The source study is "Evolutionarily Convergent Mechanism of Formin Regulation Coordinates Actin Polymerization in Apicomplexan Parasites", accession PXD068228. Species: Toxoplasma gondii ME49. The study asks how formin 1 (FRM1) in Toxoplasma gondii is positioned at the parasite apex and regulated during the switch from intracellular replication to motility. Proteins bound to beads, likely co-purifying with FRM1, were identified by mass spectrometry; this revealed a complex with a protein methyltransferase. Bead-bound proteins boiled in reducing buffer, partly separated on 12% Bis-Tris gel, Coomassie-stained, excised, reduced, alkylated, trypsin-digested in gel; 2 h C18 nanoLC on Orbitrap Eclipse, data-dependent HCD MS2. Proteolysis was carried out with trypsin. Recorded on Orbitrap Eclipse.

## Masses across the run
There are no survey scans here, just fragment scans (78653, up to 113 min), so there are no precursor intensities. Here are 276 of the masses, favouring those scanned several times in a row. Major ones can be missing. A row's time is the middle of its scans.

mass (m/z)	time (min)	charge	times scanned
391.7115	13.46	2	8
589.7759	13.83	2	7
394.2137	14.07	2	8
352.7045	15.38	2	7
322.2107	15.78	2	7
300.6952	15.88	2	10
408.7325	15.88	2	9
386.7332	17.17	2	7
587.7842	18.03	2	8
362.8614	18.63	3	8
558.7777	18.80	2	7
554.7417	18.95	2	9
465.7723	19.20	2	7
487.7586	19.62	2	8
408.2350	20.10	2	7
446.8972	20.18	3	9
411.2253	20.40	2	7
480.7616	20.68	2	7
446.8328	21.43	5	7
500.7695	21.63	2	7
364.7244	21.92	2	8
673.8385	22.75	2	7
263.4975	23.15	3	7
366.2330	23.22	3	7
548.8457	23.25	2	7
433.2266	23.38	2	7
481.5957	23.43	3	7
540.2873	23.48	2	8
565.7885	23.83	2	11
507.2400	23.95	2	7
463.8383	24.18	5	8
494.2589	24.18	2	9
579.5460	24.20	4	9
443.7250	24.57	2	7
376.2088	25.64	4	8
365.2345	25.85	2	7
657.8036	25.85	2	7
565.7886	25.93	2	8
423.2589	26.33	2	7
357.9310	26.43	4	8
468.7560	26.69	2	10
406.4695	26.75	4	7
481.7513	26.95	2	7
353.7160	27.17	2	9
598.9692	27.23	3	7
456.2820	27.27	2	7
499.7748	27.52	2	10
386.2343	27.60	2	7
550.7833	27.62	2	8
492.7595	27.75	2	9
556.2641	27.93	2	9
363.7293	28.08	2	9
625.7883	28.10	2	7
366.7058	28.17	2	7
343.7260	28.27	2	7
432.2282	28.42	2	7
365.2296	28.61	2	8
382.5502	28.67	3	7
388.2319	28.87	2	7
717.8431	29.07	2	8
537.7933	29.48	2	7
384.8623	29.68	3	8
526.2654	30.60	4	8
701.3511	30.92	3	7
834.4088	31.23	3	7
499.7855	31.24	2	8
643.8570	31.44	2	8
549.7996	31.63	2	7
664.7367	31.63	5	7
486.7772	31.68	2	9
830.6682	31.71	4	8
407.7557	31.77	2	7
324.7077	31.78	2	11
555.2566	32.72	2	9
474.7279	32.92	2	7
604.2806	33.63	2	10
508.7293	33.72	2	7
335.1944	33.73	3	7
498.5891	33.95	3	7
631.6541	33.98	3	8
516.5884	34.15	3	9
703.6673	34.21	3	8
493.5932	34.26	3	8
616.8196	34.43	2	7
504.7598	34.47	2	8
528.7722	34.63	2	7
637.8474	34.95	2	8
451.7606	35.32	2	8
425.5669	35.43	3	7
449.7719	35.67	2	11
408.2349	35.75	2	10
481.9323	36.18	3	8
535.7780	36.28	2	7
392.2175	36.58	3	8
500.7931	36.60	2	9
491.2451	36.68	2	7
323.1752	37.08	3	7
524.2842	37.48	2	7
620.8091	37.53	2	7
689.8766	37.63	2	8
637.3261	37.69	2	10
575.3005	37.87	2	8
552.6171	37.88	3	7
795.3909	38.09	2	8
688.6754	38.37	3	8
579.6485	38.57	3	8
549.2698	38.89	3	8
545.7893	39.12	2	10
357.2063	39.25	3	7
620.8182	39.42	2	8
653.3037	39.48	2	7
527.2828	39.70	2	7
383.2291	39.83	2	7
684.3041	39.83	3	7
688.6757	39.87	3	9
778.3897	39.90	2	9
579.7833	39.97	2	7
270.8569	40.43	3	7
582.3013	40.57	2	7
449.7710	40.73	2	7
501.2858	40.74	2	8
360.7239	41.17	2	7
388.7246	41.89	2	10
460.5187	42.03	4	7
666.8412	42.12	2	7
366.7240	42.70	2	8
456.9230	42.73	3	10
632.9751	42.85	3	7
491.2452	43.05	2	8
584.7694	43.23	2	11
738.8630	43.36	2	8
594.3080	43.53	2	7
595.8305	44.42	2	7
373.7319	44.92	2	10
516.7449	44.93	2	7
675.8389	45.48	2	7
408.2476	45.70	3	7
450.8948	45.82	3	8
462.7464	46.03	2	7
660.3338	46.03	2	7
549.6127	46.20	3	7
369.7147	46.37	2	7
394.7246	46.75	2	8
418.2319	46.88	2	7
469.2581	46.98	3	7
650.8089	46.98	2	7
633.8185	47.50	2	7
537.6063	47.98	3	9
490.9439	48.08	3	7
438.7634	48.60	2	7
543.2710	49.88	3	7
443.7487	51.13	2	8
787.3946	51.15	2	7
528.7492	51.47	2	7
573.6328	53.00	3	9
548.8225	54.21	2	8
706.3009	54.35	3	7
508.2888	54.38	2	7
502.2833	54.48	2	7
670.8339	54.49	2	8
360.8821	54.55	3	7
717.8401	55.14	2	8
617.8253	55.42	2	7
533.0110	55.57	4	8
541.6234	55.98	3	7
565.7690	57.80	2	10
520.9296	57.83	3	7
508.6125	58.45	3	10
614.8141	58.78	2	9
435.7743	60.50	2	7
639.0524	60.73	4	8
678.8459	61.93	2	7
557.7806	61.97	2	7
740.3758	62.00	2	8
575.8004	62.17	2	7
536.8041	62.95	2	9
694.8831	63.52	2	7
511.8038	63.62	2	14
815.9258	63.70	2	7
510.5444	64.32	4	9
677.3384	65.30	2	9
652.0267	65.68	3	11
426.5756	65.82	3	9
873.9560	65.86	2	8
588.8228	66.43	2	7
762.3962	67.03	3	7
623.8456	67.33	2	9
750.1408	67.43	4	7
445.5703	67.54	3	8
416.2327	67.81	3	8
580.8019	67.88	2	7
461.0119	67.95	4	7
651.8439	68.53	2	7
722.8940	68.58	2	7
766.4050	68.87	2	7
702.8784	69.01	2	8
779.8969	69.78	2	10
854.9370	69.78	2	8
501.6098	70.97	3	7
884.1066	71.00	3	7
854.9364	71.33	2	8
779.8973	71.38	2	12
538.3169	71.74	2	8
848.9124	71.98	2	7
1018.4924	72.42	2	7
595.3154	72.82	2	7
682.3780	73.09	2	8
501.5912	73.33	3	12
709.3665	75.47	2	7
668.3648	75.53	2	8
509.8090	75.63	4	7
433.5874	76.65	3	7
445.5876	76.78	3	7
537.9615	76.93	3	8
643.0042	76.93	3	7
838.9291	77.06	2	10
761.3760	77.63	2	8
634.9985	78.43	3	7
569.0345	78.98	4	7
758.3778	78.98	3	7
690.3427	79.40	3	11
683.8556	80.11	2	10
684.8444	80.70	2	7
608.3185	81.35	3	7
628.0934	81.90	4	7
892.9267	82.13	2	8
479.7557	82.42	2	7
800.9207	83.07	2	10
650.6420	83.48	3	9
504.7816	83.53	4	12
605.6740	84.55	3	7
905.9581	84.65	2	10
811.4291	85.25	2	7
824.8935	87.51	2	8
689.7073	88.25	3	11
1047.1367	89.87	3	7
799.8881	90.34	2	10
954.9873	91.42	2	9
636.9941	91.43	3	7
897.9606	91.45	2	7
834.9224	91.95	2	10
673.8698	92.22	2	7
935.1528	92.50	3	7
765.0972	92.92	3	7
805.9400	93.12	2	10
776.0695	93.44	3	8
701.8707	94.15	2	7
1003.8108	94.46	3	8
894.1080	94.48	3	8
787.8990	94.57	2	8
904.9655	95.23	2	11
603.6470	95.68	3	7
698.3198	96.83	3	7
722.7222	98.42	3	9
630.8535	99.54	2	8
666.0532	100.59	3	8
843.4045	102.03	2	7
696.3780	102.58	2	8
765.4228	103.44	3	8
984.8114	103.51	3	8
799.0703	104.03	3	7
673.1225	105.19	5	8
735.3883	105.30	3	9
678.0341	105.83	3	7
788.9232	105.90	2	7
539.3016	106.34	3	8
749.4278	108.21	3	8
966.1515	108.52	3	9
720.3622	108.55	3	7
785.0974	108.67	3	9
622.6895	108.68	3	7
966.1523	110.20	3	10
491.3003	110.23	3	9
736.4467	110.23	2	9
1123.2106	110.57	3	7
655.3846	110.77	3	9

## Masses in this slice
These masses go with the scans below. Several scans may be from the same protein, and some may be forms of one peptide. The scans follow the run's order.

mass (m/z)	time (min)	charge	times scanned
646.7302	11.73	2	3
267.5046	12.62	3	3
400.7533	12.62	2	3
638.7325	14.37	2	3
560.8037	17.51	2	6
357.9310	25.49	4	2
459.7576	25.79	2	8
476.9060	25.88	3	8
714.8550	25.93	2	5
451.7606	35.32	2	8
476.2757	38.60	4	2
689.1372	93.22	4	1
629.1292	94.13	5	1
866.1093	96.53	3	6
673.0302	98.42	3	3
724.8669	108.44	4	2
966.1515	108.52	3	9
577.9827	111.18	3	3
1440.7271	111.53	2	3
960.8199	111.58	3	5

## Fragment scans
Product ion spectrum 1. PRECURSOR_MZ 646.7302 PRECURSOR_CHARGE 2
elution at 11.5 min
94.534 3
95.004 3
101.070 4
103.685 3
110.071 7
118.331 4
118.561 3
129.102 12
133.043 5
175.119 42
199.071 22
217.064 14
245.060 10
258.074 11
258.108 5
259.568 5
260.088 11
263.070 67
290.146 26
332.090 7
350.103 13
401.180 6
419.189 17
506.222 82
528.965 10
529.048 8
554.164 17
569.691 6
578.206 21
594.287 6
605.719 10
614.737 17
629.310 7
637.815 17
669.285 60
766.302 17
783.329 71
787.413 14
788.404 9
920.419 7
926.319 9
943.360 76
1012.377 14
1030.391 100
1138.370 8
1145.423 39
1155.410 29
Assignment: M[Oxidation]DSC[Carbamidomethyl]NYSEDR
Est. probability: 99%
Labelled peaks: 133.043 -> imm(C(cam)), 175.119 -> y1, 199.071 -> b2-CH4SO, 245.060 -> b2-H2O, 263.070 -> b2, 290.146 -> y2, 332.090 -> b3-H2O, 350.103 -> b3, 401.180 -> y3-H2O, 419.189 -> y3, 506.222 -> y4, 669.285 -> y5, 766.302 -> y6-NH3, 783.329 -> y6, 943.360 -> y7, 1012.377 -> y8-H2O, 1030.391 -> y8, 1145.423 -> y9

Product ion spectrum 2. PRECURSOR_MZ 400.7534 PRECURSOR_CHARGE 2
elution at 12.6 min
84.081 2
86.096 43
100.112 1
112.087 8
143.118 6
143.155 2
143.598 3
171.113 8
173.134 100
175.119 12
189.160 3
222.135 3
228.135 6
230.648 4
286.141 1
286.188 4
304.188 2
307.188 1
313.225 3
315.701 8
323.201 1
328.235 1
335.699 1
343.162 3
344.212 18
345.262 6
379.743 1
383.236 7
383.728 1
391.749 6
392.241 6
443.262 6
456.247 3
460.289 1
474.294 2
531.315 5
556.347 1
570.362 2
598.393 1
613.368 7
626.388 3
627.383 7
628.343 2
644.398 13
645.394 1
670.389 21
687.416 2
Assignment: LGGIDK[Trimethyl]R
Est. probability: 90%
Labelled peaks: 86.096 -> imm(L/I), 112.087 -> imm(R-NH3), 143.118 -> a2, 171.113 -> b2, 175.119 -> y1, 228.135 -> b3, 286.141 -> int. GID, 307.188 -> y5-NH3^2+, 315.701 -> y5^2+, 328.235 -> y2-NH3, 335.699 -> y6-NH3^2+, 343.162 -> int. GGID, 344.212 -> y6^2+, 345.262 -> y2, 391.749 -> precursor-H2O^2+, 392.241 -> precursor-NH3^2+, 443.262 -> y3-NH3, 456.247 -> b5, 460.289 -> y3, 556.347 -> y4-NH3, 598.393 -> a6, 613.368 -> y5-NH3, 626.388 -> b6, 670.389 -> y6-NH3, 687.416 -> y6

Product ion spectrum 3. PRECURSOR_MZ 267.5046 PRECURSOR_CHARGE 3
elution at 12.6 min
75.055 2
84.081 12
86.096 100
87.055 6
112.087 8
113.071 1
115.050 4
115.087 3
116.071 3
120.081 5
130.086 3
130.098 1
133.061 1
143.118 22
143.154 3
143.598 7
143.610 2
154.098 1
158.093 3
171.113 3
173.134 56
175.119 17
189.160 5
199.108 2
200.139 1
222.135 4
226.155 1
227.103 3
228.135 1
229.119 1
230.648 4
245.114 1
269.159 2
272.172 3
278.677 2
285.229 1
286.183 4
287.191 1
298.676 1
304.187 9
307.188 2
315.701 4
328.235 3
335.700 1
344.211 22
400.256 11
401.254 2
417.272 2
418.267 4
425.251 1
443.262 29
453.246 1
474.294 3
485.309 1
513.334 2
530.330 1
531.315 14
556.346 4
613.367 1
The same neutral mass as scan 2, at another charge and at about the same time. Shared peaks include scan 2's b2, b3, y1, y5^2+ and y6^2+.
Assignment: LGGIDK[Trimethyl]R
Est. probability: 90%
Labelled peaks: 86.096 -> imm(L/I), 87.055 -> int. GG-CO, 112.087 -> imm(R-NH3), 115.050 -> int. GG, 143.118 -> a2, 158.093 -> y1-NH3, 171.113 -> b2, 173.134 -> y2^2+, 175.119 -> y1, 200.139 -> a3, 222.135 -> y3-NH3^2+, 228.135 -> b3, 229.119 -> int. ID, 230.648 -> y3^2+, 278.677 -> y4-NH3^2+, 287.191 -> y4^2+, 307.188 -> y5-NH3^2+, 315.701 -> y5^2+, 328.235 -> y2-NH3, 335.700 -> y6-NH3^2+, 344.211 -> y6^2+, 443.262 -> y3-NH3, 556.346 -> y4-NH3, 613.367 -> y5-NH3

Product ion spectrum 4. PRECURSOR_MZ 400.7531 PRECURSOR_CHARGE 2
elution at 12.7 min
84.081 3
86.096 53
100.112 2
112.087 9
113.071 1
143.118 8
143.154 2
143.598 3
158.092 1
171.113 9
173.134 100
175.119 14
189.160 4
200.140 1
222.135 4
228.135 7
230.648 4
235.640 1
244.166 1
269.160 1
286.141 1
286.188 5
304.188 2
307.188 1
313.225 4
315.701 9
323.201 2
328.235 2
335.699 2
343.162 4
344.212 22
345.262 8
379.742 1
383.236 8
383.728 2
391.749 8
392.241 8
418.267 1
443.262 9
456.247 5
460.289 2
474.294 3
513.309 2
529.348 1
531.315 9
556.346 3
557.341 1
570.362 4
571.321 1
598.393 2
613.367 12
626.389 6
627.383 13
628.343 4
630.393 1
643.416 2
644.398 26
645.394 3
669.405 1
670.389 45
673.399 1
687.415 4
Same neutral mass as scan 3, at another charge and at about the same time. Recurring here: that scan's b2, b3, y1, y5^2+ and y6^2+.
Assignment: LGGIDK[Trimethyl]R
Est. probability: 90%
Labelled peaks: 86.096 -> imm(L/I), 112.087 -> imm(R-NH3), 143.118 -> a2, 158.092 -> y1-NH3, 171.113 -> b2, 175.119 -> y1, 200.140 -> a3, 228.135 -> b3, 286.141 -> int. GID, 307.188 -> y5-NH3^2+, 315.701 -> y5^2+, 328.235 -> y2-NH3, 335.699 -> y6-NH3^2+, 343.162 -> int. GGID, 344.212 -> y6^2+, 345.262 -> y2, 391.749 -> precursor-H2O^2+, 392.241 -> precursor-NH3^2+, 443.262 -> y3-NH3, 456.247 -> b5, 460.289 -> y3, 556.346 -> y4-NH3, 598.393 -> a6, 613.367 -> y5-NH3, 626.389 -> b6, 630.393 -> y5, 669.405 -> y6-H2O, 670.389 -> y6-NH3, 687.415 -> y6

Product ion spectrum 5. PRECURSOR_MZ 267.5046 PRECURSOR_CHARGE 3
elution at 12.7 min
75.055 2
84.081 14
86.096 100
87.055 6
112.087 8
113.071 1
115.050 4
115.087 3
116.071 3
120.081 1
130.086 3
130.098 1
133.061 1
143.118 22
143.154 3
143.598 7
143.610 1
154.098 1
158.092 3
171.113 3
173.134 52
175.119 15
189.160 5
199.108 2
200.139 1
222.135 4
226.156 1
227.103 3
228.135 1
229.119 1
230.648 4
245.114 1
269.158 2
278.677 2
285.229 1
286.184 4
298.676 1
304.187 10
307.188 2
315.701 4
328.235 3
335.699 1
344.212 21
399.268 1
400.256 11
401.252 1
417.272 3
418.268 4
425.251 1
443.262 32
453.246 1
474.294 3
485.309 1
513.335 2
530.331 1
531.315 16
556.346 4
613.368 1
The same precursor as scan 3 and at about the same time. The peaks in common include scan 3's b2, b3, y1, y2^2+, y3^2+, y5^2+ and y6^2+.
Assignment: LGGIDK[Trimethyl]R
Est. probability: 90%
Labelled peaks: 86.096 -> imm(L/I), 87.055 -> int. GG-CO, 112.087 -> imm(R-NH3), 115.050 -> int. GG, 143.118 -> a2, 158.092 -> y1-NH3, 171.113 -> b2, 173.134 -> y2^2+, 175.119 -> y1, 200.139 -> a3, 222.135 -> y3-NH3^2+, 228.135 -> b3, 229.119 -> int. ID, 230.648 -> y3^2+, 278.677 -> y4-NH3^2+, 307.188 -> y5-NH3^2+, 315.701 -> y5^2+, 328.235 -> y2-NH3, 335.699 -> y6-NH3^2+, 344.212 -> y6^2+, 443.262 -> y3-NH3, 556.346 -> y4-NH3, 613.368 -> y5-NH3

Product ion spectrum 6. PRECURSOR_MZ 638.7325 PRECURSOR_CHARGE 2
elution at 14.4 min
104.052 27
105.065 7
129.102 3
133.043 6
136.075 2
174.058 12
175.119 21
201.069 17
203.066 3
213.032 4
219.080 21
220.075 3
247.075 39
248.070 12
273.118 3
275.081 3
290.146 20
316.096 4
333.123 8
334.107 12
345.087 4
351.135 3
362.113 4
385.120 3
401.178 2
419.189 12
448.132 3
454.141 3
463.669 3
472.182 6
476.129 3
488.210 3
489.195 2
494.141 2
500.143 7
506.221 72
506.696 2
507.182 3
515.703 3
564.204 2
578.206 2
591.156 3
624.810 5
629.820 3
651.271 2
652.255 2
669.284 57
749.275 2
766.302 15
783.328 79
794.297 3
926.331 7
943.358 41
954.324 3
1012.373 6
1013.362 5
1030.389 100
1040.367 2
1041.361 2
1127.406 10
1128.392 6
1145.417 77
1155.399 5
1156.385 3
Compared with scan 1, this peptide measures about 16.00 Da lighter. The peaks in common include that scan's y2, y3, y4, y5, y6, y7, y8 and y9. Shifted by that mass: that scan's b2 to 247.075, b3 to 334.107.
Assignment: MDSC[Carbamidomethyl]NYSEDR
Est. probability: 99%
Labelled peaks: 104.052 -> imm(M), 133.043 -> imm(C(cam)), 136.075 -> imm(Y), 175.119 -> y1, 203.066 -> int. DS, 219.080 -> a2, 220.075 -> int. SC[Carbamidomethyl]-CO, 247.075 -> b2, 248.070 -> int. SC[Carbamidomethyl], 273.118 -> y2-NH3, 275.081 -> int. C[Carbamidomethyl]N, 290.146 -> y2, 316.096 -> b3-H2O, 334.107 -> b3, 362.113 -> int. SC[Carbamidomethyl]N, 401.178 -> y3-H2O, 419.189 -> y3, 463.669 -> y7-NH3^2+, 472.182 -> y7^2+, 476.129 -> b4-H2O, 488.210 -> y4-H2O, 489.195 -> y4-NH3, 494.141 -> b4, 506.221 -> y4, 506.696 -> y8-H2O^2+, 507.182 -> y8-NH3^2+, 515.703 -> y8^2+, 564.204 -> y9-H2O^2+, 591.156 -> b5-NH3, 651.271 -> y5-H2O, 652.255 -> y5-NH3, 669.284 -> y5, 766.302 -> y6-NH3, 783.328 -> y6, 926.331 -> y7-NH3, 943.358 -> y7, 1012.373 -> y8-H2O, 1013.362 -> y8-NH3, 1030.389 -> y8, 1127.406 -> y9-H2O, 1128.392 -> y9-NH3, 1145.417 -> y9

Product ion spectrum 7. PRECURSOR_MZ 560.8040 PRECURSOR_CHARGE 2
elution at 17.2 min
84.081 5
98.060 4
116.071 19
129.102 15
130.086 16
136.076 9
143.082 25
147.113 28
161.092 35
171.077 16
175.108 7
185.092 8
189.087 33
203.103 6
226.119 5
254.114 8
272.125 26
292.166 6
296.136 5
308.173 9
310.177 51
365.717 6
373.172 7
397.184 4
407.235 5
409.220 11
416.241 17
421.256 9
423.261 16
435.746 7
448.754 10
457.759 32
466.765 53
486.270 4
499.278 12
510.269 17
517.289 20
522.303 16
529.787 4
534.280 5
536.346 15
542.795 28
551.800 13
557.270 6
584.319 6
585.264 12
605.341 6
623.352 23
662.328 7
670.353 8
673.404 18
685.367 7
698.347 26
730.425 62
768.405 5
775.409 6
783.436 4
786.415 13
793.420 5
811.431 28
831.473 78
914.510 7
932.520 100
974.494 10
Assignment: STTTGHLIYK
Est. probability: 99%
Labelled peaks: 84.081 -> imm(K-NH3), 129.102 -> y1-H2O, 130.086 -> y1-NH3, 136.076 -> imm(Y), 147.113 -> y1, 161.092 -> a2, 171.077 -> b2-H2O, 175.108 -> int. TT-CO, 185.092 -> int. TT-H2O, 189.087 -> b2, 203.103 -> int. TT, 272.125 -> b3-H2O, 292.166 -> y2-H2O, 296.136 -> int. TGH, 308.173 -> int. GHL, 310.177 -> y2, 365.717 -> y6^2+, 373.172 -> b4-H2O, 397.184 -> int. TTGH, 407.235 -> y7-H2O^2+, 409.220 -> int. TGHL, 416.241 -> y7^2+, 421.256 -> int. GHLI, 423.261 -> y3, 457.759 -> y8-H2O^2+, 466.765 -> y8^2+, 517.289 -> y9^2+, 536.346 -> y4, 551.800 -> precursor-H2O^2+, 557.270 -> a6, 585.264 -> b6, 670.353 -> a7, 673.404 -> y5, 698.347 -> b7, 730.425 -> y6, 783.436 -> a8, 793.420 -> b8-H2O, 811.431 -> b8, 831.473 -> y7, 914.510 -> y8-H2O, 932.520 -> y8, 974.494 -> b9

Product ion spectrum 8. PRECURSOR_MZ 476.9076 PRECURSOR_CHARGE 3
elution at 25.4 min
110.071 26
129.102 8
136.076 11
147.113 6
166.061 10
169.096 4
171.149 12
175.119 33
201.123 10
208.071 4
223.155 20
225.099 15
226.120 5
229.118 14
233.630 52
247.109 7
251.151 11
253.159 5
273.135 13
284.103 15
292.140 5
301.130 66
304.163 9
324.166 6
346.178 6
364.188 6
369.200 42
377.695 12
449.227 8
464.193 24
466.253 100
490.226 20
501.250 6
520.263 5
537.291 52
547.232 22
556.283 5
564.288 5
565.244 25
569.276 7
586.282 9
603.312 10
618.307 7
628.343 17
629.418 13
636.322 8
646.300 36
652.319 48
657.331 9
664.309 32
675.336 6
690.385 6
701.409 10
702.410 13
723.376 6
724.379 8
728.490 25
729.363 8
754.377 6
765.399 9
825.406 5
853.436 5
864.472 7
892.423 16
Assignment: YHYTVIDAPGHR
Est. probability: 99%
Labelled peaks: 110.071 -> imm(H), 136.076 -> imm(Y), 169.096 -> int. AP, 175.119 -> y1, 201.123 -> int. TV, 226.120 -> int. APG, 229.118 -> int. ID, 233.630 -> y4^2+, 273.135 -> a2, 292.140 -> int. PGH, 301.130 -> b2, 346.178 -> int. YTV-H2O, 364.188 -> int. YTV, 369.200 -> y3, 449.227 -> y4-NH3, 464.193 -> b3, 466.253 -> y4, 501.250 -> int. HYTV, 520.263 -> y5-NH3, 537.291 -> y5, 547.232 -> b4-H2O, 556.283 -> y10-NH3^2+, 565.244 -> b4, 646.300 -> b5-H2O, 652.319 -> y6, 664.309 -> b5, 765.399 -> y7, 864.472 -> y8, 892.423 -> b7
Likely also present: DKNVEPAALGEER/3 at m/z 476.58, with 304.163 -> y2, 490.226 -> y4, 586.282 -> b5, 603.312 -> y5, 754.377 -> b7, 825.406 -> b8

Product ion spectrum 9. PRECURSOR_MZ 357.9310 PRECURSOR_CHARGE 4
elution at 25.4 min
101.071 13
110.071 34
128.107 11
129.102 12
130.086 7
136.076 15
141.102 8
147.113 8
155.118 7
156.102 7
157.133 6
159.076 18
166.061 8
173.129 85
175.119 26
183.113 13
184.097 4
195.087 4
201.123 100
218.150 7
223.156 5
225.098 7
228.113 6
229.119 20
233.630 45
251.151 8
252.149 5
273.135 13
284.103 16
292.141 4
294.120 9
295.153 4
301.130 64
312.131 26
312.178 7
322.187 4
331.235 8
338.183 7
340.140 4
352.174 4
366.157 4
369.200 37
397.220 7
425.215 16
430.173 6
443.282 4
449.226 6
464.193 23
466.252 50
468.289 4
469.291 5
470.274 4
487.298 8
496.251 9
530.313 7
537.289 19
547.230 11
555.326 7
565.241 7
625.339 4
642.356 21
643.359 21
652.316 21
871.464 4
The same neutral mass as scan 8, in a different charge state and at about the same time. Recurring here: that scan's b3, b4, y1, y3, y4, y4^2+, y5 and y6.
Assignment: YHYTVIDAPGHR
Est. probability: 99%
Labelled peaks: 110.071 -> imm(H), 136.076 -> imm(Y), 173.129 -> int. TV-CO, 175.119 -> y1, 183.113 -> int. TV-H2O, 195.087 -> int. GH, 201.123 -> int. TV, 229.119 -> int. ID, 233.630 -> y4^2+, 273.135 -> a2, 292.141 -> int. PGH, 295.153 -> y2-NH3, 301.130 -> b2, 312.178 -> y2, 352.174 -> y3-NH3, 369.200 -> y3, 449.226 -> y4-NH3, 464.193 -> b3, 466.252 -> y4, 537.289 -> y5, 547.230 -> b4-H2O, 565.241 -> b4, 652.316 -> y6

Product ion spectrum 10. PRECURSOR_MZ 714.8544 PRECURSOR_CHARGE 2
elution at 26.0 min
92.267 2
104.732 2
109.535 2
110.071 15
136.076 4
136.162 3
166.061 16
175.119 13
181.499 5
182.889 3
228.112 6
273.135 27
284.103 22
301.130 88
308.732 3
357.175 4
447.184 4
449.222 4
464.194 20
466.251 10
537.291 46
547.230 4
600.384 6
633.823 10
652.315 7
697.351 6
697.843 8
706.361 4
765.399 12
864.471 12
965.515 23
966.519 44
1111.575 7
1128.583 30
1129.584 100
Same neutral mass as scan 9, in a different charge state. Recurring here: scan 9's b2, b3, y1, y4, y5 and y6.
Assignment: YHYTVIDAPGHR
Est. probability: 99%
Labelled peaks: 110.071 -> imm(H), 136.076 -> imm(Y), 175.119 -> y1, 273.135 -> a2, 301.130 -> b2, 449.222 -> y4-NH3, 464.194 -> b3, 466.251 -> y4, 537.291 -> y5, 547.230 -> b4-H2O, 652.315 -> y6, 765.399 -> y7, 864.471 -> y8, 965.515 -> y9, 1128.583 -> y10

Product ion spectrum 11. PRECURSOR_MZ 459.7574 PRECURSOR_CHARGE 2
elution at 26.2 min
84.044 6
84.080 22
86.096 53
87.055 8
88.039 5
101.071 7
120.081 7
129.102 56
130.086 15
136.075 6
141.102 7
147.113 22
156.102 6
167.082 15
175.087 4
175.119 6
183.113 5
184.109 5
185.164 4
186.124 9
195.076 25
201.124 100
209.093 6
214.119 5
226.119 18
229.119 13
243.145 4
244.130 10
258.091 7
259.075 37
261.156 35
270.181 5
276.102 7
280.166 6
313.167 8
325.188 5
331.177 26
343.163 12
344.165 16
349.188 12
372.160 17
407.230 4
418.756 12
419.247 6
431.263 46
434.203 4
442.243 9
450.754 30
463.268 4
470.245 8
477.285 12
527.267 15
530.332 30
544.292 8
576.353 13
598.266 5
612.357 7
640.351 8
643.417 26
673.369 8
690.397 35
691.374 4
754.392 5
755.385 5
Assignment: QM[Oxidation]IVGINK
Est. probability: 99%
Labelled peaks: 84.044 -> imm(Q-NH3), 84.080 -> imm(K-NH3), 86.096 -> imm(L/I), 87.055 -> imm(N), 101.071 -> a1, 129.102 -> y1-H2O, 130.086 -> y1-NH3, 147.113 -> y1, 243.145 -> y2-H2O, 244.130 -> y2-NH3, 258.091 -> b2-H2O, 259.075 -> b2-NH3, 261.156 -> y2, 270.181 -> int. IVG, 276.102 -> b2, 325.188 -> b3-CH4SO, 372.160 -> b3-NH3, 431.263 -> y4, 450.754 -> precursor-H2O^2+, 470.245 -> b4-H2O, 527.267 -> b5-H2O, 530.332 -> y5, 640.351 -> b6-H2O, 643.417 -> y6, 754.392 -> b7-H2O, 755.385 -> b7-NH3

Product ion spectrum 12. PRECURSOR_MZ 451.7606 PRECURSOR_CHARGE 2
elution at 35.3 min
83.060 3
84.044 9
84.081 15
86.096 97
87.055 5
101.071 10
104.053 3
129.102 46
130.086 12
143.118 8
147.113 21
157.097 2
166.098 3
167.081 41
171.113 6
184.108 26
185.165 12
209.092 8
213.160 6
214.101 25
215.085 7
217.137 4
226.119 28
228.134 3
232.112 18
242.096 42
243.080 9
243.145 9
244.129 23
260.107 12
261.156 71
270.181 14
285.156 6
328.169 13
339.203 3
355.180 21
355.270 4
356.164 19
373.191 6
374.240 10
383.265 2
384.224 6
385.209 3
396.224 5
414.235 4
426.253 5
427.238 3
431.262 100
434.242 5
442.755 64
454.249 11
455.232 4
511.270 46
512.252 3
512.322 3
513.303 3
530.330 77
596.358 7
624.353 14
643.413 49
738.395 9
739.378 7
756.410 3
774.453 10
Against scan 11, this peptide measures about 15.99 Da lighter. Recurring here: scan 11's y1, y2, y4, y5 and y6. Shifted by that mass: that scan's b2 to 260.107.
Assignment: QMIVGINK
Est. probability: 99%
Labelled peaks: 84.044 -> imm(Q-NH3), 84.081 -> imm(K-NH3), 86.096 -> imm(L/I), 87.055 -> imm(N), 101.071 -> a1, 104.053 -> imm(M), 129.102 -> y1-H2O, 130.086 -> y1-NH3, 143.118 -> int. GI-CO, 147.113 -> y1, 157.097 -> int. VG, 171.113 -> int. GI, 185.165 -> int. IV-CO, 213.160 -> int. IV, 228.134 -> int. IN, 232.112 -> a2, 242.096 -> b2-H2O, 243.080 -> b2-NH3, 243.145 -> y2-H2O, 244.129 -> y2-NH3, 260.107 -> b2, 261.156 -> y2, 270.181 -> int. IVG, 285.156 -> int. GIN, 355.180 -> b3-H2O, 356.164 -> b3-NH3, 373.191 -> b3, 374.240 -> y3, 383.265 -> int. IVGI, 384.224 -> int. VGIN, 414.235 -> y4-NH3, 431.262 -> y4, 442.755 -> precursor-H2O^2+, 454.249 -> b4-H2O, 455.232 -> b4-NH3, 511.270 -> b5-H2O, 512.252 -> b5-NH3, 513.303 -> y5-NH3, 530.330 -> y5, 624.353 -> b6-H2O, 643.413 -> y6, 738.395 -> b7-H2O, 739.378 -> b7-NH3, 756.410 -> b7, 774.453 -> y7

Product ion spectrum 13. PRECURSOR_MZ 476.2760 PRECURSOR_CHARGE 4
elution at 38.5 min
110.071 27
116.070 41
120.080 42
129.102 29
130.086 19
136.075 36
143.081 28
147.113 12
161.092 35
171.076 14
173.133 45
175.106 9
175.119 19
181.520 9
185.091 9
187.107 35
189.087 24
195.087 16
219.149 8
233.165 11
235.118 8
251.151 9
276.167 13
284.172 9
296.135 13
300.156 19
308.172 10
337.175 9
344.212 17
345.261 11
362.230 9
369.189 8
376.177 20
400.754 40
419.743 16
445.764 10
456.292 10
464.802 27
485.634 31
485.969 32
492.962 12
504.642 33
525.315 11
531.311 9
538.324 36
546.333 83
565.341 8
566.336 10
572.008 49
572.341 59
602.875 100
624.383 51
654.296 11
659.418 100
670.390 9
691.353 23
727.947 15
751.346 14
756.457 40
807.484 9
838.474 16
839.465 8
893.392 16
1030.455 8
Against scan 2, the neutral mass is about 1101.58 Da heavier. Shared peaks include scan 2's y1, y2 and y6^2+.
Assignment: STTTGHLIYKLGGIDK[Trimethyl]R
Est. probability: 90%
Labelled peaks: 110.071 -> imm(H), 136.075 -> imm(Y), 161.092 -> a2, 171.076 -> b2-H2O, 173.133 -> y2^2+, 175.119 -> y1, 189.087 -> b2, 195.087 -> int. GH, 251.151 -> int. HL, 296.135 -> int. TGH, 308.172 -> int. GHL, 344.212 -> y6^2+, 345.261 -> y2, 400.754 -> y7^2+, 456.292 -> y8-NH3^2+, 464.802 -> y8^2+, 485.634 -> y12^3+, 485.969 -> y12^3+ 13C, 504.642 -> y13^3+, 538.324 -> y14^3+, 546.333 -> y9^2+, 572.008 -> y15^3+, 572.341 -> y15^3+ 13C, 602.875 -> y10^2+, 659.418 -> y11^2+, 670.390 -> y6-NH3, 727.947 -> y12^2+, 756.457 -> y13^2+

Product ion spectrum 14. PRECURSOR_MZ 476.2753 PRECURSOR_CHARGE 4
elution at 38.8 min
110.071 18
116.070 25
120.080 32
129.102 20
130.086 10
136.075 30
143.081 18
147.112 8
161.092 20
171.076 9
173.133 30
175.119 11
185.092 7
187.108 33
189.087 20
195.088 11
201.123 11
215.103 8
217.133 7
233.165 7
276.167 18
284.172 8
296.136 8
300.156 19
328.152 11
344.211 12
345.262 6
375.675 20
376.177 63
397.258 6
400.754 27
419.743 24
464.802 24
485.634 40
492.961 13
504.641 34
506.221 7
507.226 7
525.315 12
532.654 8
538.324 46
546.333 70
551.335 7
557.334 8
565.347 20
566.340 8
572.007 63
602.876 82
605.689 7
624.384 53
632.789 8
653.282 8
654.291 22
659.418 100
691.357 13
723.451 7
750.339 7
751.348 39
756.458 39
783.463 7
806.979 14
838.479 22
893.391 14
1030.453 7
The same precursor as scan 13 and at about the same time. Shared peaks include that scan's y9^2+, y10^2+, y11^2+, y12^3+, y13^2+, y13^3+, y14^3+ and y15^3+.
Assignment: STTTGHLIYKLGGIDK[Trimethyl]R
Est. probability: 90%
Labelled peaks: 110.071 -> imm(H), 136.075 -> imm(Y), 161.092 -> a2, 171.076 -> b2-H2O, 173.133 -> y2^2+, 175.119 -> y1, 189.087 -> b2, 195.088 -> int. GH, 296.136 -> int. TGH, 344.211 -> y6^2+, 345.262 -> y2, 400.754 -> y7^2+, 464.802 -> y8^2+, 485.634 -> y12^3+, 504.641 -> y13^3+, 538.324 -> y14^3+, 546.333 -> y9^2+, 572.007 -> y15^3+, 602.876 -> y10^2+, 605.689 -> y16^3+, 659.418 -> y11^2+, 756.458 -> y13^2+, 806.979 -> y14^2+

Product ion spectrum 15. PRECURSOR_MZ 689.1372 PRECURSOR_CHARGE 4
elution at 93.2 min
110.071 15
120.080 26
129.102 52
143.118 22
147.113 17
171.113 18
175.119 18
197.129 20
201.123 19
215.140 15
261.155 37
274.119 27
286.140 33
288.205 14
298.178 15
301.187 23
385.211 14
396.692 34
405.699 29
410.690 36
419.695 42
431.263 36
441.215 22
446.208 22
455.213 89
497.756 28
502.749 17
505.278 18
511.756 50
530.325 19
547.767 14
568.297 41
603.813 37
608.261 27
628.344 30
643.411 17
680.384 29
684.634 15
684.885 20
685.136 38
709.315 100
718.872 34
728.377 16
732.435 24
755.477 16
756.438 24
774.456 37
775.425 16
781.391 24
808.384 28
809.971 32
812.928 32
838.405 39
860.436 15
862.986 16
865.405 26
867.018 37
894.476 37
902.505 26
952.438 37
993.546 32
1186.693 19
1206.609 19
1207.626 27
Relative to scan 12, this peptide measures about 1851.01 Da heavier. The peaks in common include scan 12's y1, y2, y4, y5, y6 and y7.
Assignment: EGQTREHALLAFTLGVKQMIVGINK
Est. probability: 99%
Labelled peaks: 110.071 -> imm(H), 120.080 -> imm(F), 129.102 -> y1-H2O, 143.118 -> int. LG-CO, 147.113 -> y1, 171.113 -> int. LG, 261.155 -> y2, 410.690 -> b7-H2O^2+, 419.695 -> b7^2+, 431.263 -> y4, 446.208 -> b8-H2O^2+, 455.213 -> b8^2+, 502.749 -> b9-H2O^2+, 511.756 -> b9^2+, 530.325 -> y5, 568.297 -> b10^2+, 603.813 -> b11^2+, 643.411 -> y6, 684.634 -> precursor-H2O^4+, 684.885 -> precursor-NH3^4+, 685.136 -> precursor-NH3^4+ 13C, 718.872 -> b13-H2O^2+, 774.456 -> y7, 775.425 -> b14-H2O^2+, 809.971 -> y15^2+, 812.928 -> b15^2+, 902.505 -> y8, 1186.693 -> y11, 1206.609 -> b11
Likely also present: LTTPTYGDLNHLVSAAM[Oxidation]SGVTC[Carbamidomethyl]C[Carbamidomethyl]LR/4 at m/z 689.08, with 175.119 -> y1, 215.140 -> b2, 288.205 -> y2, 608.261 -> y4, 709.315 -> y5, 808.384 -> y6, 865.405 -> y7, 952.438 -> y8

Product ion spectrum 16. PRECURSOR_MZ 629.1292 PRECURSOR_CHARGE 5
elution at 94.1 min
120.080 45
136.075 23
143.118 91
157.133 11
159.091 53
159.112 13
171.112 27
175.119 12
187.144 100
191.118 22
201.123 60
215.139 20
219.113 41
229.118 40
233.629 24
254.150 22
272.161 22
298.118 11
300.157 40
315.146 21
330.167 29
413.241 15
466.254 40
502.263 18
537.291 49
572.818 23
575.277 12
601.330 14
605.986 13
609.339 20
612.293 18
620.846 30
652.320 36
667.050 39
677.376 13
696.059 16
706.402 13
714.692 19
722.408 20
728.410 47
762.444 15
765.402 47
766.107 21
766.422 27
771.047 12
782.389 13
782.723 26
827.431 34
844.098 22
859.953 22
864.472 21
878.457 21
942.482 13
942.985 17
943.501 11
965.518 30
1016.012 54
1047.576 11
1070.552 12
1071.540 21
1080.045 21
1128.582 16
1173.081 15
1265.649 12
Against scan 8, this peptide measures about 1712.91 Da heavier. Recurring here: that scan's y1, y4, y4^2+, y5, y6, y7 and y8.
Assignment: GITIDIALWQFETPKYHYTVIDAPGHR
Est. probability: 99%
Labelled peaks: 120.080 -> imm(F), 136.075 -> imm(Y), 143.118 -> a2, 159.091 -> imm(W), 171.112 -> b2, 175.119 -> y1, 187.144 -> int. IT-CO, 201.123 -> int. TV, 215.139 -> int. IT, 229.118 -> int. ID, 233.629 -> y4^2+, 254.150 -> b3-H2O, 272.161 -> b3, 300.157 -> int. DIA, 315.146 -> int. WQ, 330.167 -> int. TID, 413.241 -> int. IDIA, 466.254 -> y4, 537.291 -> y5, 652.320 -> y6, 765.402 -> y7, 782.389 -> y19^3+, 782.723 -> y19^3+ 13C, 827.431 -> y14^2+, 864.472 -> y8, 942.482 -> y16^2+, 942.985 -> y16^2+ 13C, 965.518 -> y9, 1016.012 -> y17^2+, 1080.045 -> y18^2+, 1128.582 -> y10, 1173.081 -> y19^2+, 1265.649 -> y11

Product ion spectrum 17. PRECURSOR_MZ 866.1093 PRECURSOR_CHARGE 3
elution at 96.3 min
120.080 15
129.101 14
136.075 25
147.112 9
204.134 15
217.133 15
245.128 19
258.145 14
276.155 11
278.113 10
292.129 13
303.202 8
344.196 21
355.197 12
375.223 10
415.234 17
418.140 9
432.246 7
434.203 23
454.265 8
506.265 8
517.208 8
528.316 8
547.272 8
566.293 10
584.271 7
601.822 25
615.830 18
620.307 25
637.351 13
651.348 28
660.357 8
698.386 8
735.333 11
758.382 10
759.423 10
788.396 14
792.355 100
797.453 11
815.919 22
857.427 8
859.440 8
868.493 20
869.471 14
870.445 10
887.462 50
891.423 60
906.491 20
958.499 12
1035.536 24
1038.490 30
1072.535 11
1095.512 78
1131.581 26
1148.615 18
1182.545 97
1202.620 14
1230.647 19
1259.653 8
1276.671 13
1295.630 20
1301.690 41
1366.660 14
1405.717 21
Assignment: VGYNPEKVPFVAISGFVGDNMVEK
Est. probability: 99%
Labelled peaks: 120.080 -> imm(F), 129.101 -> a2, 136.075 -> imm(Y), 147.112 -> y1, 217.133 -> int. PF-CO, 245.128 -> int. PF, 258.145 -> y2-H2O, 276.155 -> y2, 278.113 -> int. YN, 292.129 -> int. SGF, 344.196 -> int. VPF, 355.197 -> int. PEK, 375.223 -> y3, 415.234 -> int. PFVA, 418.140 -> int. GDNM, 434.203 -> b4, 454.265 -> int. PEKV, 506.265 -> y4, 528.316 -> int. PFVAI, 566.293 -> b10^2+, 615.830 -> b11^2+, 620.307 -> y5, 651.348 -> b12^2+, 698.386 -> int. PEKVPF, 735.333 -> y6, 788.396 -> b7, 792.355 -> y7, 887.462 -> b8, 891.423 -> y8, 1038.490 -> y9, 1095.512 -> y10, 1131.581 -> b10, 1182.545 -> y11, 1230.647 -> b11, 1295.630 -> y12, 1301.690 -> b12, 1366.660 -> y13

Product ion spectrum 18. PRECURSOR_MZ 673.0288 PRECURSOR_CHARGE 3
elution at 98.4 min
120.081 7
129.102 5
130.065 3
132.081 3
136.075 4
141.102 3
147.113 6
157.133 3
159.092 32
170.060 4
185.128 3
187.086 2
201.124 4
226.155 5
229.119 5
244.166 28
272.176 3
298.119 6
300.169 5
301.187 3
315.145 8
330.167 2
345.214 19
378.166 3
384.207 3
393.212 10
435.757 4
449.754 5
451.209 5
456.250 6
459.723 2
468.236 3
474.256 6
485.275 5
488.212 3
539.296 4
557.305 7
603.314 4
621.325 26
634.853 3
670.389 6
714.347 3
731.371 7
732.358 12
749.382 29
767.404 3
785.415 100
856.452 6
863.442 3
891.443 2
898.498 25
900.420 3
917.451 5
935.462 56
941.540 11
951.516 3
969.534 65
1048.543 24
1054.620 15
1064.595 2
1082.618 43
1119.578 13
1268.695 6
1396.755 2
Assignment: ERGITIDIALWQFETPK
Est. probability: 99%
Labelled peaks: 120.081 -> imm(F), 129.102 -> y1-H2O, 147.113 -> y1, 157.133 -> int. IA-CO, 159.092 -> imm(W), 185.128 -> int. IA, 226.155 -> y2-H2O, 229.119 -> y4-NH3^2+, 244.166 -> y2, 272.176 -> int. LW-CO, 300.169 -> int. LW, 315.145 -> int. WQ, 330.167 -> int. TID, 345.214 -> y3, 378.166 -> int. FET, 384.207 -> b7-H2O^2+, 393.212 -> b7^2+, 449.754 -> b8^2+, 456.250 -> b4, 459.723 -> y7-NH3^2+, 468.236 -> y7^2+, 474.256 -> y4, 485.275 -> b9^2+, 539.296 -> b5-H2O, 557.305 -> b5, 603.314 -> y5-H2O, 621.325 -> y5, 634.853 -> b11^2+, 670.389 -> b6, 731.371 -> y6-H2O, 732.358 -> y6-NH3, 749.382 -> y6, 767.404 -> b7-H2O, 785.415 -> b7, 898.498 -> b8, 917.451 -> y7-H2O, 935.462 -> y7, 941.540 -> a9, 951.516 -> b9-H2O, 969.534 -> b9, 1048.543 -> y8, 1054.620 -> a10, 1082.618 -> b10, 1119.578 -> y9, 1268.695 -> b11, 1396.755 -> b12

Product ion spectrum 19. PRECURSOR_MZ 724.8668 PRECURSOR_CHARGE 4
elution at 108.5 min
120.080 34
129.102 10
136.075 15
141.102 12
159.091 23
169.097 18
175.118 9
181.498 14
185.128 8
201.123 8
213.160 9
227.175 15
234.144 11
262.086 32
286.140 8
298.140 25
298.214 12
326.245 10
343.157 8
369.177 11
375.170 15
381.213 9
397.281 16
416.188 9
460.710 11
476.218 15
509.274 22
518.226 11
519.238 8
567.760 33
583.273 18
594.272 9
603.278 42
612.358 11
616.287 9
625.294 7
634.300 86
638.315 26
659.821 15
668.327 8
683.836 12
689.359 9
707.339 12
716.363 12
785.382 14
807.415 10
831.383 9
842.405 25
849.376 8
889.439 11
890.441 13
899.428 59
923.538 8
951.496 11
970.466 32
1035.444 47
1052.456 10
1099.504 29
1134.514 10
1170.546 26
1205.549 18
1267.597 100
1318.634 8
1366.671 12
Assignment: NM[Oxidation]ITGTSQADVALLVVPAEAGGFEGAFSK
Est. probability: 99%
Labelled peaks: 120.080 -> imm(F), 129.102 -> y1-H2O, 141.102 -> int. PA-CO, 169.097 -> int. PA, 185.128 -> int. AL, 213.160 -> int. LV, 227.175 -> int. LL, 234.144 -> y2, 262.086 -> b2, 286.140 -> int. ADV, 298.140 -> int. PAE, 298.214 -> int. ALL, 326.245 -> int. LLV, 369.177 -> int. PAEA, 375.170 -> b3, 381.213 -> y3, 397.281 -> int. VALL, 476.218 -> b4, 509.274 -> y5, 625.294 -> y13-H2O^2+, 634.300 -> y13^2+, 638.315 -> y6, 683.836 -> y14^2+, 785.382 -> y7, 842.405 -> y8, 849.376 -> b8, 899.428 -> y9, 970.466 -> y10, 1035.444 -> b10, 1099.504 -> y11, 1134.514 -> b11, 1170.546 -> y12, 1205.549 -> b12, 1267.597 -> y13, 1318.634 -> b13, 1366.671 -> y14

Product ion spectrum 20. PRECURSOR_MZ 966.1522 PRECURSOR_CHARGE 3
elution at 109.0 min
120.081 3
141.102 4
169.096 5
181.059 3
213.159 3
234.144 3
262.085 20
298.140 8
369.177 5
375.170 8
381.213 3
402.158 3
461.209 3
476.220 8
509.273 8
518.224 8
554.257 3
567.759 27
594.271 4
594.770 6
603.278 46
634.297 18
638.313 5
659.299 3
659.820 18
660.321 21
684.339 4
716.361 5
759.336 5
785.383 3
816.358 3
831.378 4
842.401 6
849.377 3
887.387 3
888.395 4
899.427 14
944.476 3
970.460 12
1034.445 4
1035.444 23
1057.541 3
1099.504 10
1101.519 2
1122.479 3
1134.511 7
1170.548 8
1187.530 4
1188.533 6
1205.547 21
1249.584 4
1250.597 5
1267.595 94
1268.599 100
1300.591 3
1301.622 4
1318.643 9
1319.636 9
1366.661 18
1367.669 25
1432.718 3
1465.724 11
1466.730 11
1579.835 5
The same neutral mass as scan 19, in a different charge state. Shared peaks include that scan's y7, y8, y9, y10, y11, y12, y13 and y14.
Assignment: NM[Oxidation]ITGTSQADVALLVVPAEAGGFEGAFSK
Est. probability: 99%
Labelled peaks: 120.081 -> imm(F), 141.102 -> int. PA-CO, 169.096 -> int. PA, 213.159 -> int. LV, 234.144 -> y2, 262.085 -> b2, 298.140 -> int. PAE, 369.177 -> int. PAEA, 375.170 -> b3, 381.213 -> y3, 476.220 -> b4, 509.273 -> y5, 638.313 -> y6, 785.383 -> y7, 831.378 -> b8-H2O, 842.401 -> y8, 849.377 -> b8, 899.427 -> y9, 970.460 -> y10, 1035.444 -> b10, 1099.504 -> y11, 1134.511 -> b11, 1170.548 -> y12, 1187.530 -> b12-H2O, 1188.533 -> b12-NH3, 1205.547 -> b12, 1249.584 -> y13-H2O, 1250.597 -> y13-H2O 13C, 1267.595 -> y13, 1268.599 -> y13 13C, 1301.622 -> b13-NH3, 1318.643 -> b13, 1319.636 -> b13 13C, 1366.661 -> y14, 1367.669 -> y14 13C, 1465.724 -> y15, 1466.730 -> y15 13C

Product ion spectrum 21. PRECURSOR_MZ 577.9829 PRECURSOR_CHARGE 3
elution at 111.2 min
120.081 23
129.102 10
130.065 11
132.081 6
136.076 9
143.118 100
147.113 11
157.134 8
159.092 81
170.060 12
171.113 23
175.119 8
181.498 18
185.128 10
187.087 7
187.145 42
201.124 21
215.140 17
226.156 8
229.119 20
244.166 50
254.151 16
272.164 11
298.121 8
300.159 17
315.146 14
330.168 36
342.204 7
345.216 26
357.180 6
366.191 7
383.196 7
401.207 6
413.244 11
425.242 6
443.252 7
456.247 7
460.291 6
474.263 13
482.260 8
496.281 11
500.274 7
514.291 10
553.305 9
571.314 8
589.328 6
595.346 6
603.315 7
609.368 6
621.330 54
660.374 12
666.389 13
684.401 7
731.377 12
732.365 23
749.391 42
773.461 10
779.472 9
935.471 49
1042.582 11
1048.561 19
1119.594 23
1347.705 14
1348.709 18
Compared with scan 18, the neutral mass is about 285.14 Da lighter. The peaks in common include scan 18's y2, y3, y4, y5, y6, y7, y8 and y9. Shifted by that mass: scan 18's b4 to 171.113 (b2 here), b5 to 272.164 (b3 here), b7 to 500.274 (b5 here), b9 to 684.401 (b7 here).
Assignment: GITIDIALWQFETPK
Est. probability: 99%
Labelled peaks: 120.081 -> imm(F), 129.102 -> y1-H2O, 143.118 -> a2, 147.113 -> y1, 157.134 -> int. IA-CO, 159.092 -> imm(W), 171.113 -> b2, 185.128 -> int. IA, 187.145 -> int. IT-CO, 215.140 -> int. IT, 226.156 -> y2-H2O, 229.119 -> y4-NH3^2+, 244.166 -> y2, 254.151 -> b3-H2O, 272.164 -> b3, 300.159 -> int. DIA, 315.146 -> int. WQ, 330.168 -> int. TID, 342.204 -> int. IDI, 345.216 -> y3, 366.191 -> y6-H2O^2+, 413.244 -> int. IDIA, 443.252 -> int. ITID, 456.247 -> y4-H2O, 474.263 -> y4, 482.260 -> b5-H2O, 500.274 -> b5, 595.346 -> b6-H2O, 603.315 -> y5-H2O, 621.330 -> y5, 666.389 -> b7-H2O, 684.401 -> b7, 731.377 -> y6-H2O, 732.365 -> y6-NH3, 749.391 -> y6, 779.472 -> b8-H2O, 935.471 -> y7, 1048.561 -> y8, 1119.594 -> y9, 1347.705 -> y11, 1348.709 -> y11 13C

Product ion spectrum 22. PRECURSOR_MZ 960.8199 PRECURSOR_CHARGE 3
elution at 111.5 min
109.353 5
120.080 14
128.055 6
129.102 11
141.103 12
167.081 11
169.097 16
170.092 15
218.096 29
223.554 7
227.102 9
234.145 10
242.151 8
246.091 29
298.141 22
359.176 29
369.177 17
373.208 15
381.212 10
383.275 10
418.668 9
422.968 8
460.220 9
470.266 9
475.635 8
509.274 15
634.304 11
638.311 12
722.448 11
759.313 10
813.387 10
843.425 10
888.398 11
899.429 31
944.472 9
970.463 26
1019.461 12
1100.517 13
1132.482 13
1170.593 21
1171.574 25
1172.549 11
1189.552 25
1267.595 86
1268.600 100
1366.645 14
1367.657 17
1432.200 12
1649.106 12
Compared with scan 20, this peptide measures about 16.00 Da lighter. The peaks in common include that scan's y2, y3, y5, y6, y9, y10, y13 and y14. Shifted by that mass: scan 20's b2 to 246.091, b3 to 359.176, b4 to 460.220, b10 to 1019.461, b12 to 1189.552.
Assignment: NMITGTSQADVALLVVPAEAGGFEGAFSK
Est. probability: 90%
Labelled peaks: 120.080 -> imm(F), 129.102 -> y1-H2O, 141.103 -> int. PA-CO, 169.097 -> int. PA, 218.096 -> a2, 234.145 -> y2, 246.091 -> b2, 298.141 -> int. PAE, 359.176 -> b3, 369.177 -> int. PAEA, 373.208 -> int. ITGT, 381.212 -> y3, 460.220 -> b4, 509.274 -> y5, 634.304 -> y13^2+, 638.311 -> y6, 899.429 -> y9, 970.463 -> y10, 1019.461 -> b10, 1100.517 -> b11-H2O, 1189.552 -> b12, 1267.595 -> y13, 1268.600 -> y13 13C, 1366.645 -> y14, 1367.657 -> y14 13C

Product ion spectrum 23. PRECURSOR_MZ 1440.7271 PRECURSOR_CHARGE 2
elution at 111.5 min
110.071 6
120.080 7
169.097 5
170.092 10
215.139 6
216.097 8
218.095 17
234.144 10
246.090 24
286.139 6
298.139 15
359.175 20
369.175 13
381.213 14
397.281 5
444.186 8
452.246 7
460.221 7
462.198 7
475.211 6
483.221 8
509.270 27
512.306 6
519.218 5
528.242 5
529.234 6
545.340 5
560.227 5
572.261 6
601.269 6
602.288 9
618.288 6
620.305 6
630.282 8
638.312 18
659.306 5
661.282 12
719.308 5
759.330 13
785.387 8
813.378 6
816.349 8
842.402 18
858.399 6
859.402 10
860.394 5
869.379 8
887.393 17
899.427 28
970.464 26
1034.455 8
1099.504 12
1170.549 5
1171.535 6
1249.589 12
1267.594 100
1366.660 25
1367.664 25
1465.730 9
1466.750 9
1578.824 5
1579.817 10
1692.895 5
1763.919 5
The same neutral mass as scan 22, in a different charge state and at about the same time. Shared peaks include scan 22's y2, y3, y5, y6, y9, y10, y13 and y14.
Assignment: NMITGTSQADVALLVVPAEAGGFEGAFSK
Est. probability: 99%
Labelled peaks: 120.080 -> imm(F), 169.097 -> int. PA, 215.139 -> int. IT, 216.097 -> int. SQ, 218.095 -> a2, 234.144 -> y2, 246.090 -> b2, 286.139 -> int. ADV, 298.139 -> int. PAE, 359.175 -> b3, 369.175 -> int. PAEA, 381.213 -> y3, 397.281 -> int. VALL, 452.246 -> y4, 460.221 -> b4, 483.221 -> int. PAEAGG, 509.270 -> y5, 601.269 -> b6-NH3, 618.288 -> b6, 620.305 -> y6-H2O, 638.312 -> y6, 785.387 -> y7, 816.349 -> b8-NH3, 842.402 -> y8, 887.393 -> b9-NH3, 899.427 -> y9, 970.464 -> y10, 1099.504 -> y11, 1170.549 -> y12, 1171.535 -> b12-H2O, 1249.589 -> y13-H2O, 1267.594 -> y13, 1366.660 -> y14, 1367.664 -> y14 13C, 1465.730 -> y15, 1578.824 -> y16, 1579.817 -> y16 13C, 1692.895 -> b17-H2O, 1763.919 -> b18-H2O

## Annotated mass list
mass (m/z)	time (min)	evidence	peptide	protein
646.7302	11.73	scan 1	M[Oxidation]DSC[Carbamidomethyl]NYSEDR	Elongation factor 1-alpha (A0A125YKL3)
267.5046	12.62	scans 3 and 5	LGGIDK[Trimethyl]R	Elongation factor 1-alpha (A0A125YKL3)
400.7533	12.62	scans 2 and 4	LGGIDK[Trimethyl]R	Elongation factor 1-alpha (A0A125YKL3)
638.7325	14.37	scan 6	MDSC[Carbamidomethyl]NYSEDR	Elongation factor 1-alpha (A0A125YKL3)
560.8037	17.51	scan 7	STTTGHLIYK	Elongation factor 1-alpha (A0A125YKL3)
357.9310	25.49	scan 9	YHYTVIDAPGHR	Elongation factor 1-alpha (A0A125YKL3)
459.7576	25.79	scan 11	QM[Oxidation]IVGINK	Elongation factor 1-alpha (A0A125YKL3)
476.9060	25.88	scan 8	YHYTVIDAPGHR	Elongation factor 1-alpha (A0A125YKL3)
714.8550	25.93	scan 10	YHYTVIDAPGHR	Elongation factor 1-alpha (A0A125YKL3)
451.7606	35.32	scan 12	QMIVGINK	Elongation factor 1-alpha (A0A125YKL3)
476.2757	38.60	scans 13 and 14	STTTGHLIYKLGGIDK[Trimethyl]R	Elongation factor 1-alpha (A0A125YKL3)
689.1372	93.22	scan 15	EGQTREHALLAFTLGVKQMIVGINK	Elongation factor 1-alpha (A0A125YKL3)
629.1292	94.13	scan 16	GITIDIALWQFETPKYHYTVIDAPGHR	Elongation factor 1-alpha (A0A125YKL3)
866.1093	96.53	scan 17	VGYNPEKVPFVAISGFVGDNMVEK	Elongation factor 1-alpha (A0A125YKL3)
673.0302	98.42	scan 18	ERGITIDIALWQFETPK	Elongation factor 1-alpha (A0A125YKL3)
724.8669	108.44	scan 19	NM[Oxidation]ITGTSQADVALLVVPAEAGGFEGAFSK	Elongation factor 1-alpha (A0A125YKL3)
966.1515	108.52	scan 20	NM[Oxidation]ITGTSQADVALLVVPAEAGGFEGAFSK	Elongation factor 1-alpha (A0A125YKL3)
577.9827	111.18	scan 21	GITIDIALWQFETPK	Elongation factor 1-alpha (A0A125YKL3)
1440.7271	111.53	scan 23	NMITGTSQADVALLVVPAEAGGFEGAFSK	Elongation factor 1-alpha (A0A125YKL3)
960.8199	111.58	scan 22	NMITGTSQADVALLVVPAEAGGFEGAFSK	Elongation factor 1-alpha (A0A125YKL3)

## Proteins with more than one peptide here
- Scans 1, 2, 3, 4, 5, 6, 7, 8, 9, 10, 11, 12, 13, 14, 15, 16, 17, 18, 19, 20, 21, 22 and 23: 12 peptides of Elongation factor 1-alpha (TGME49_286420, A0A125YKL3). These scans cover residues 21-37, 68-96, 101-164 and 179-202 of its 448 residues.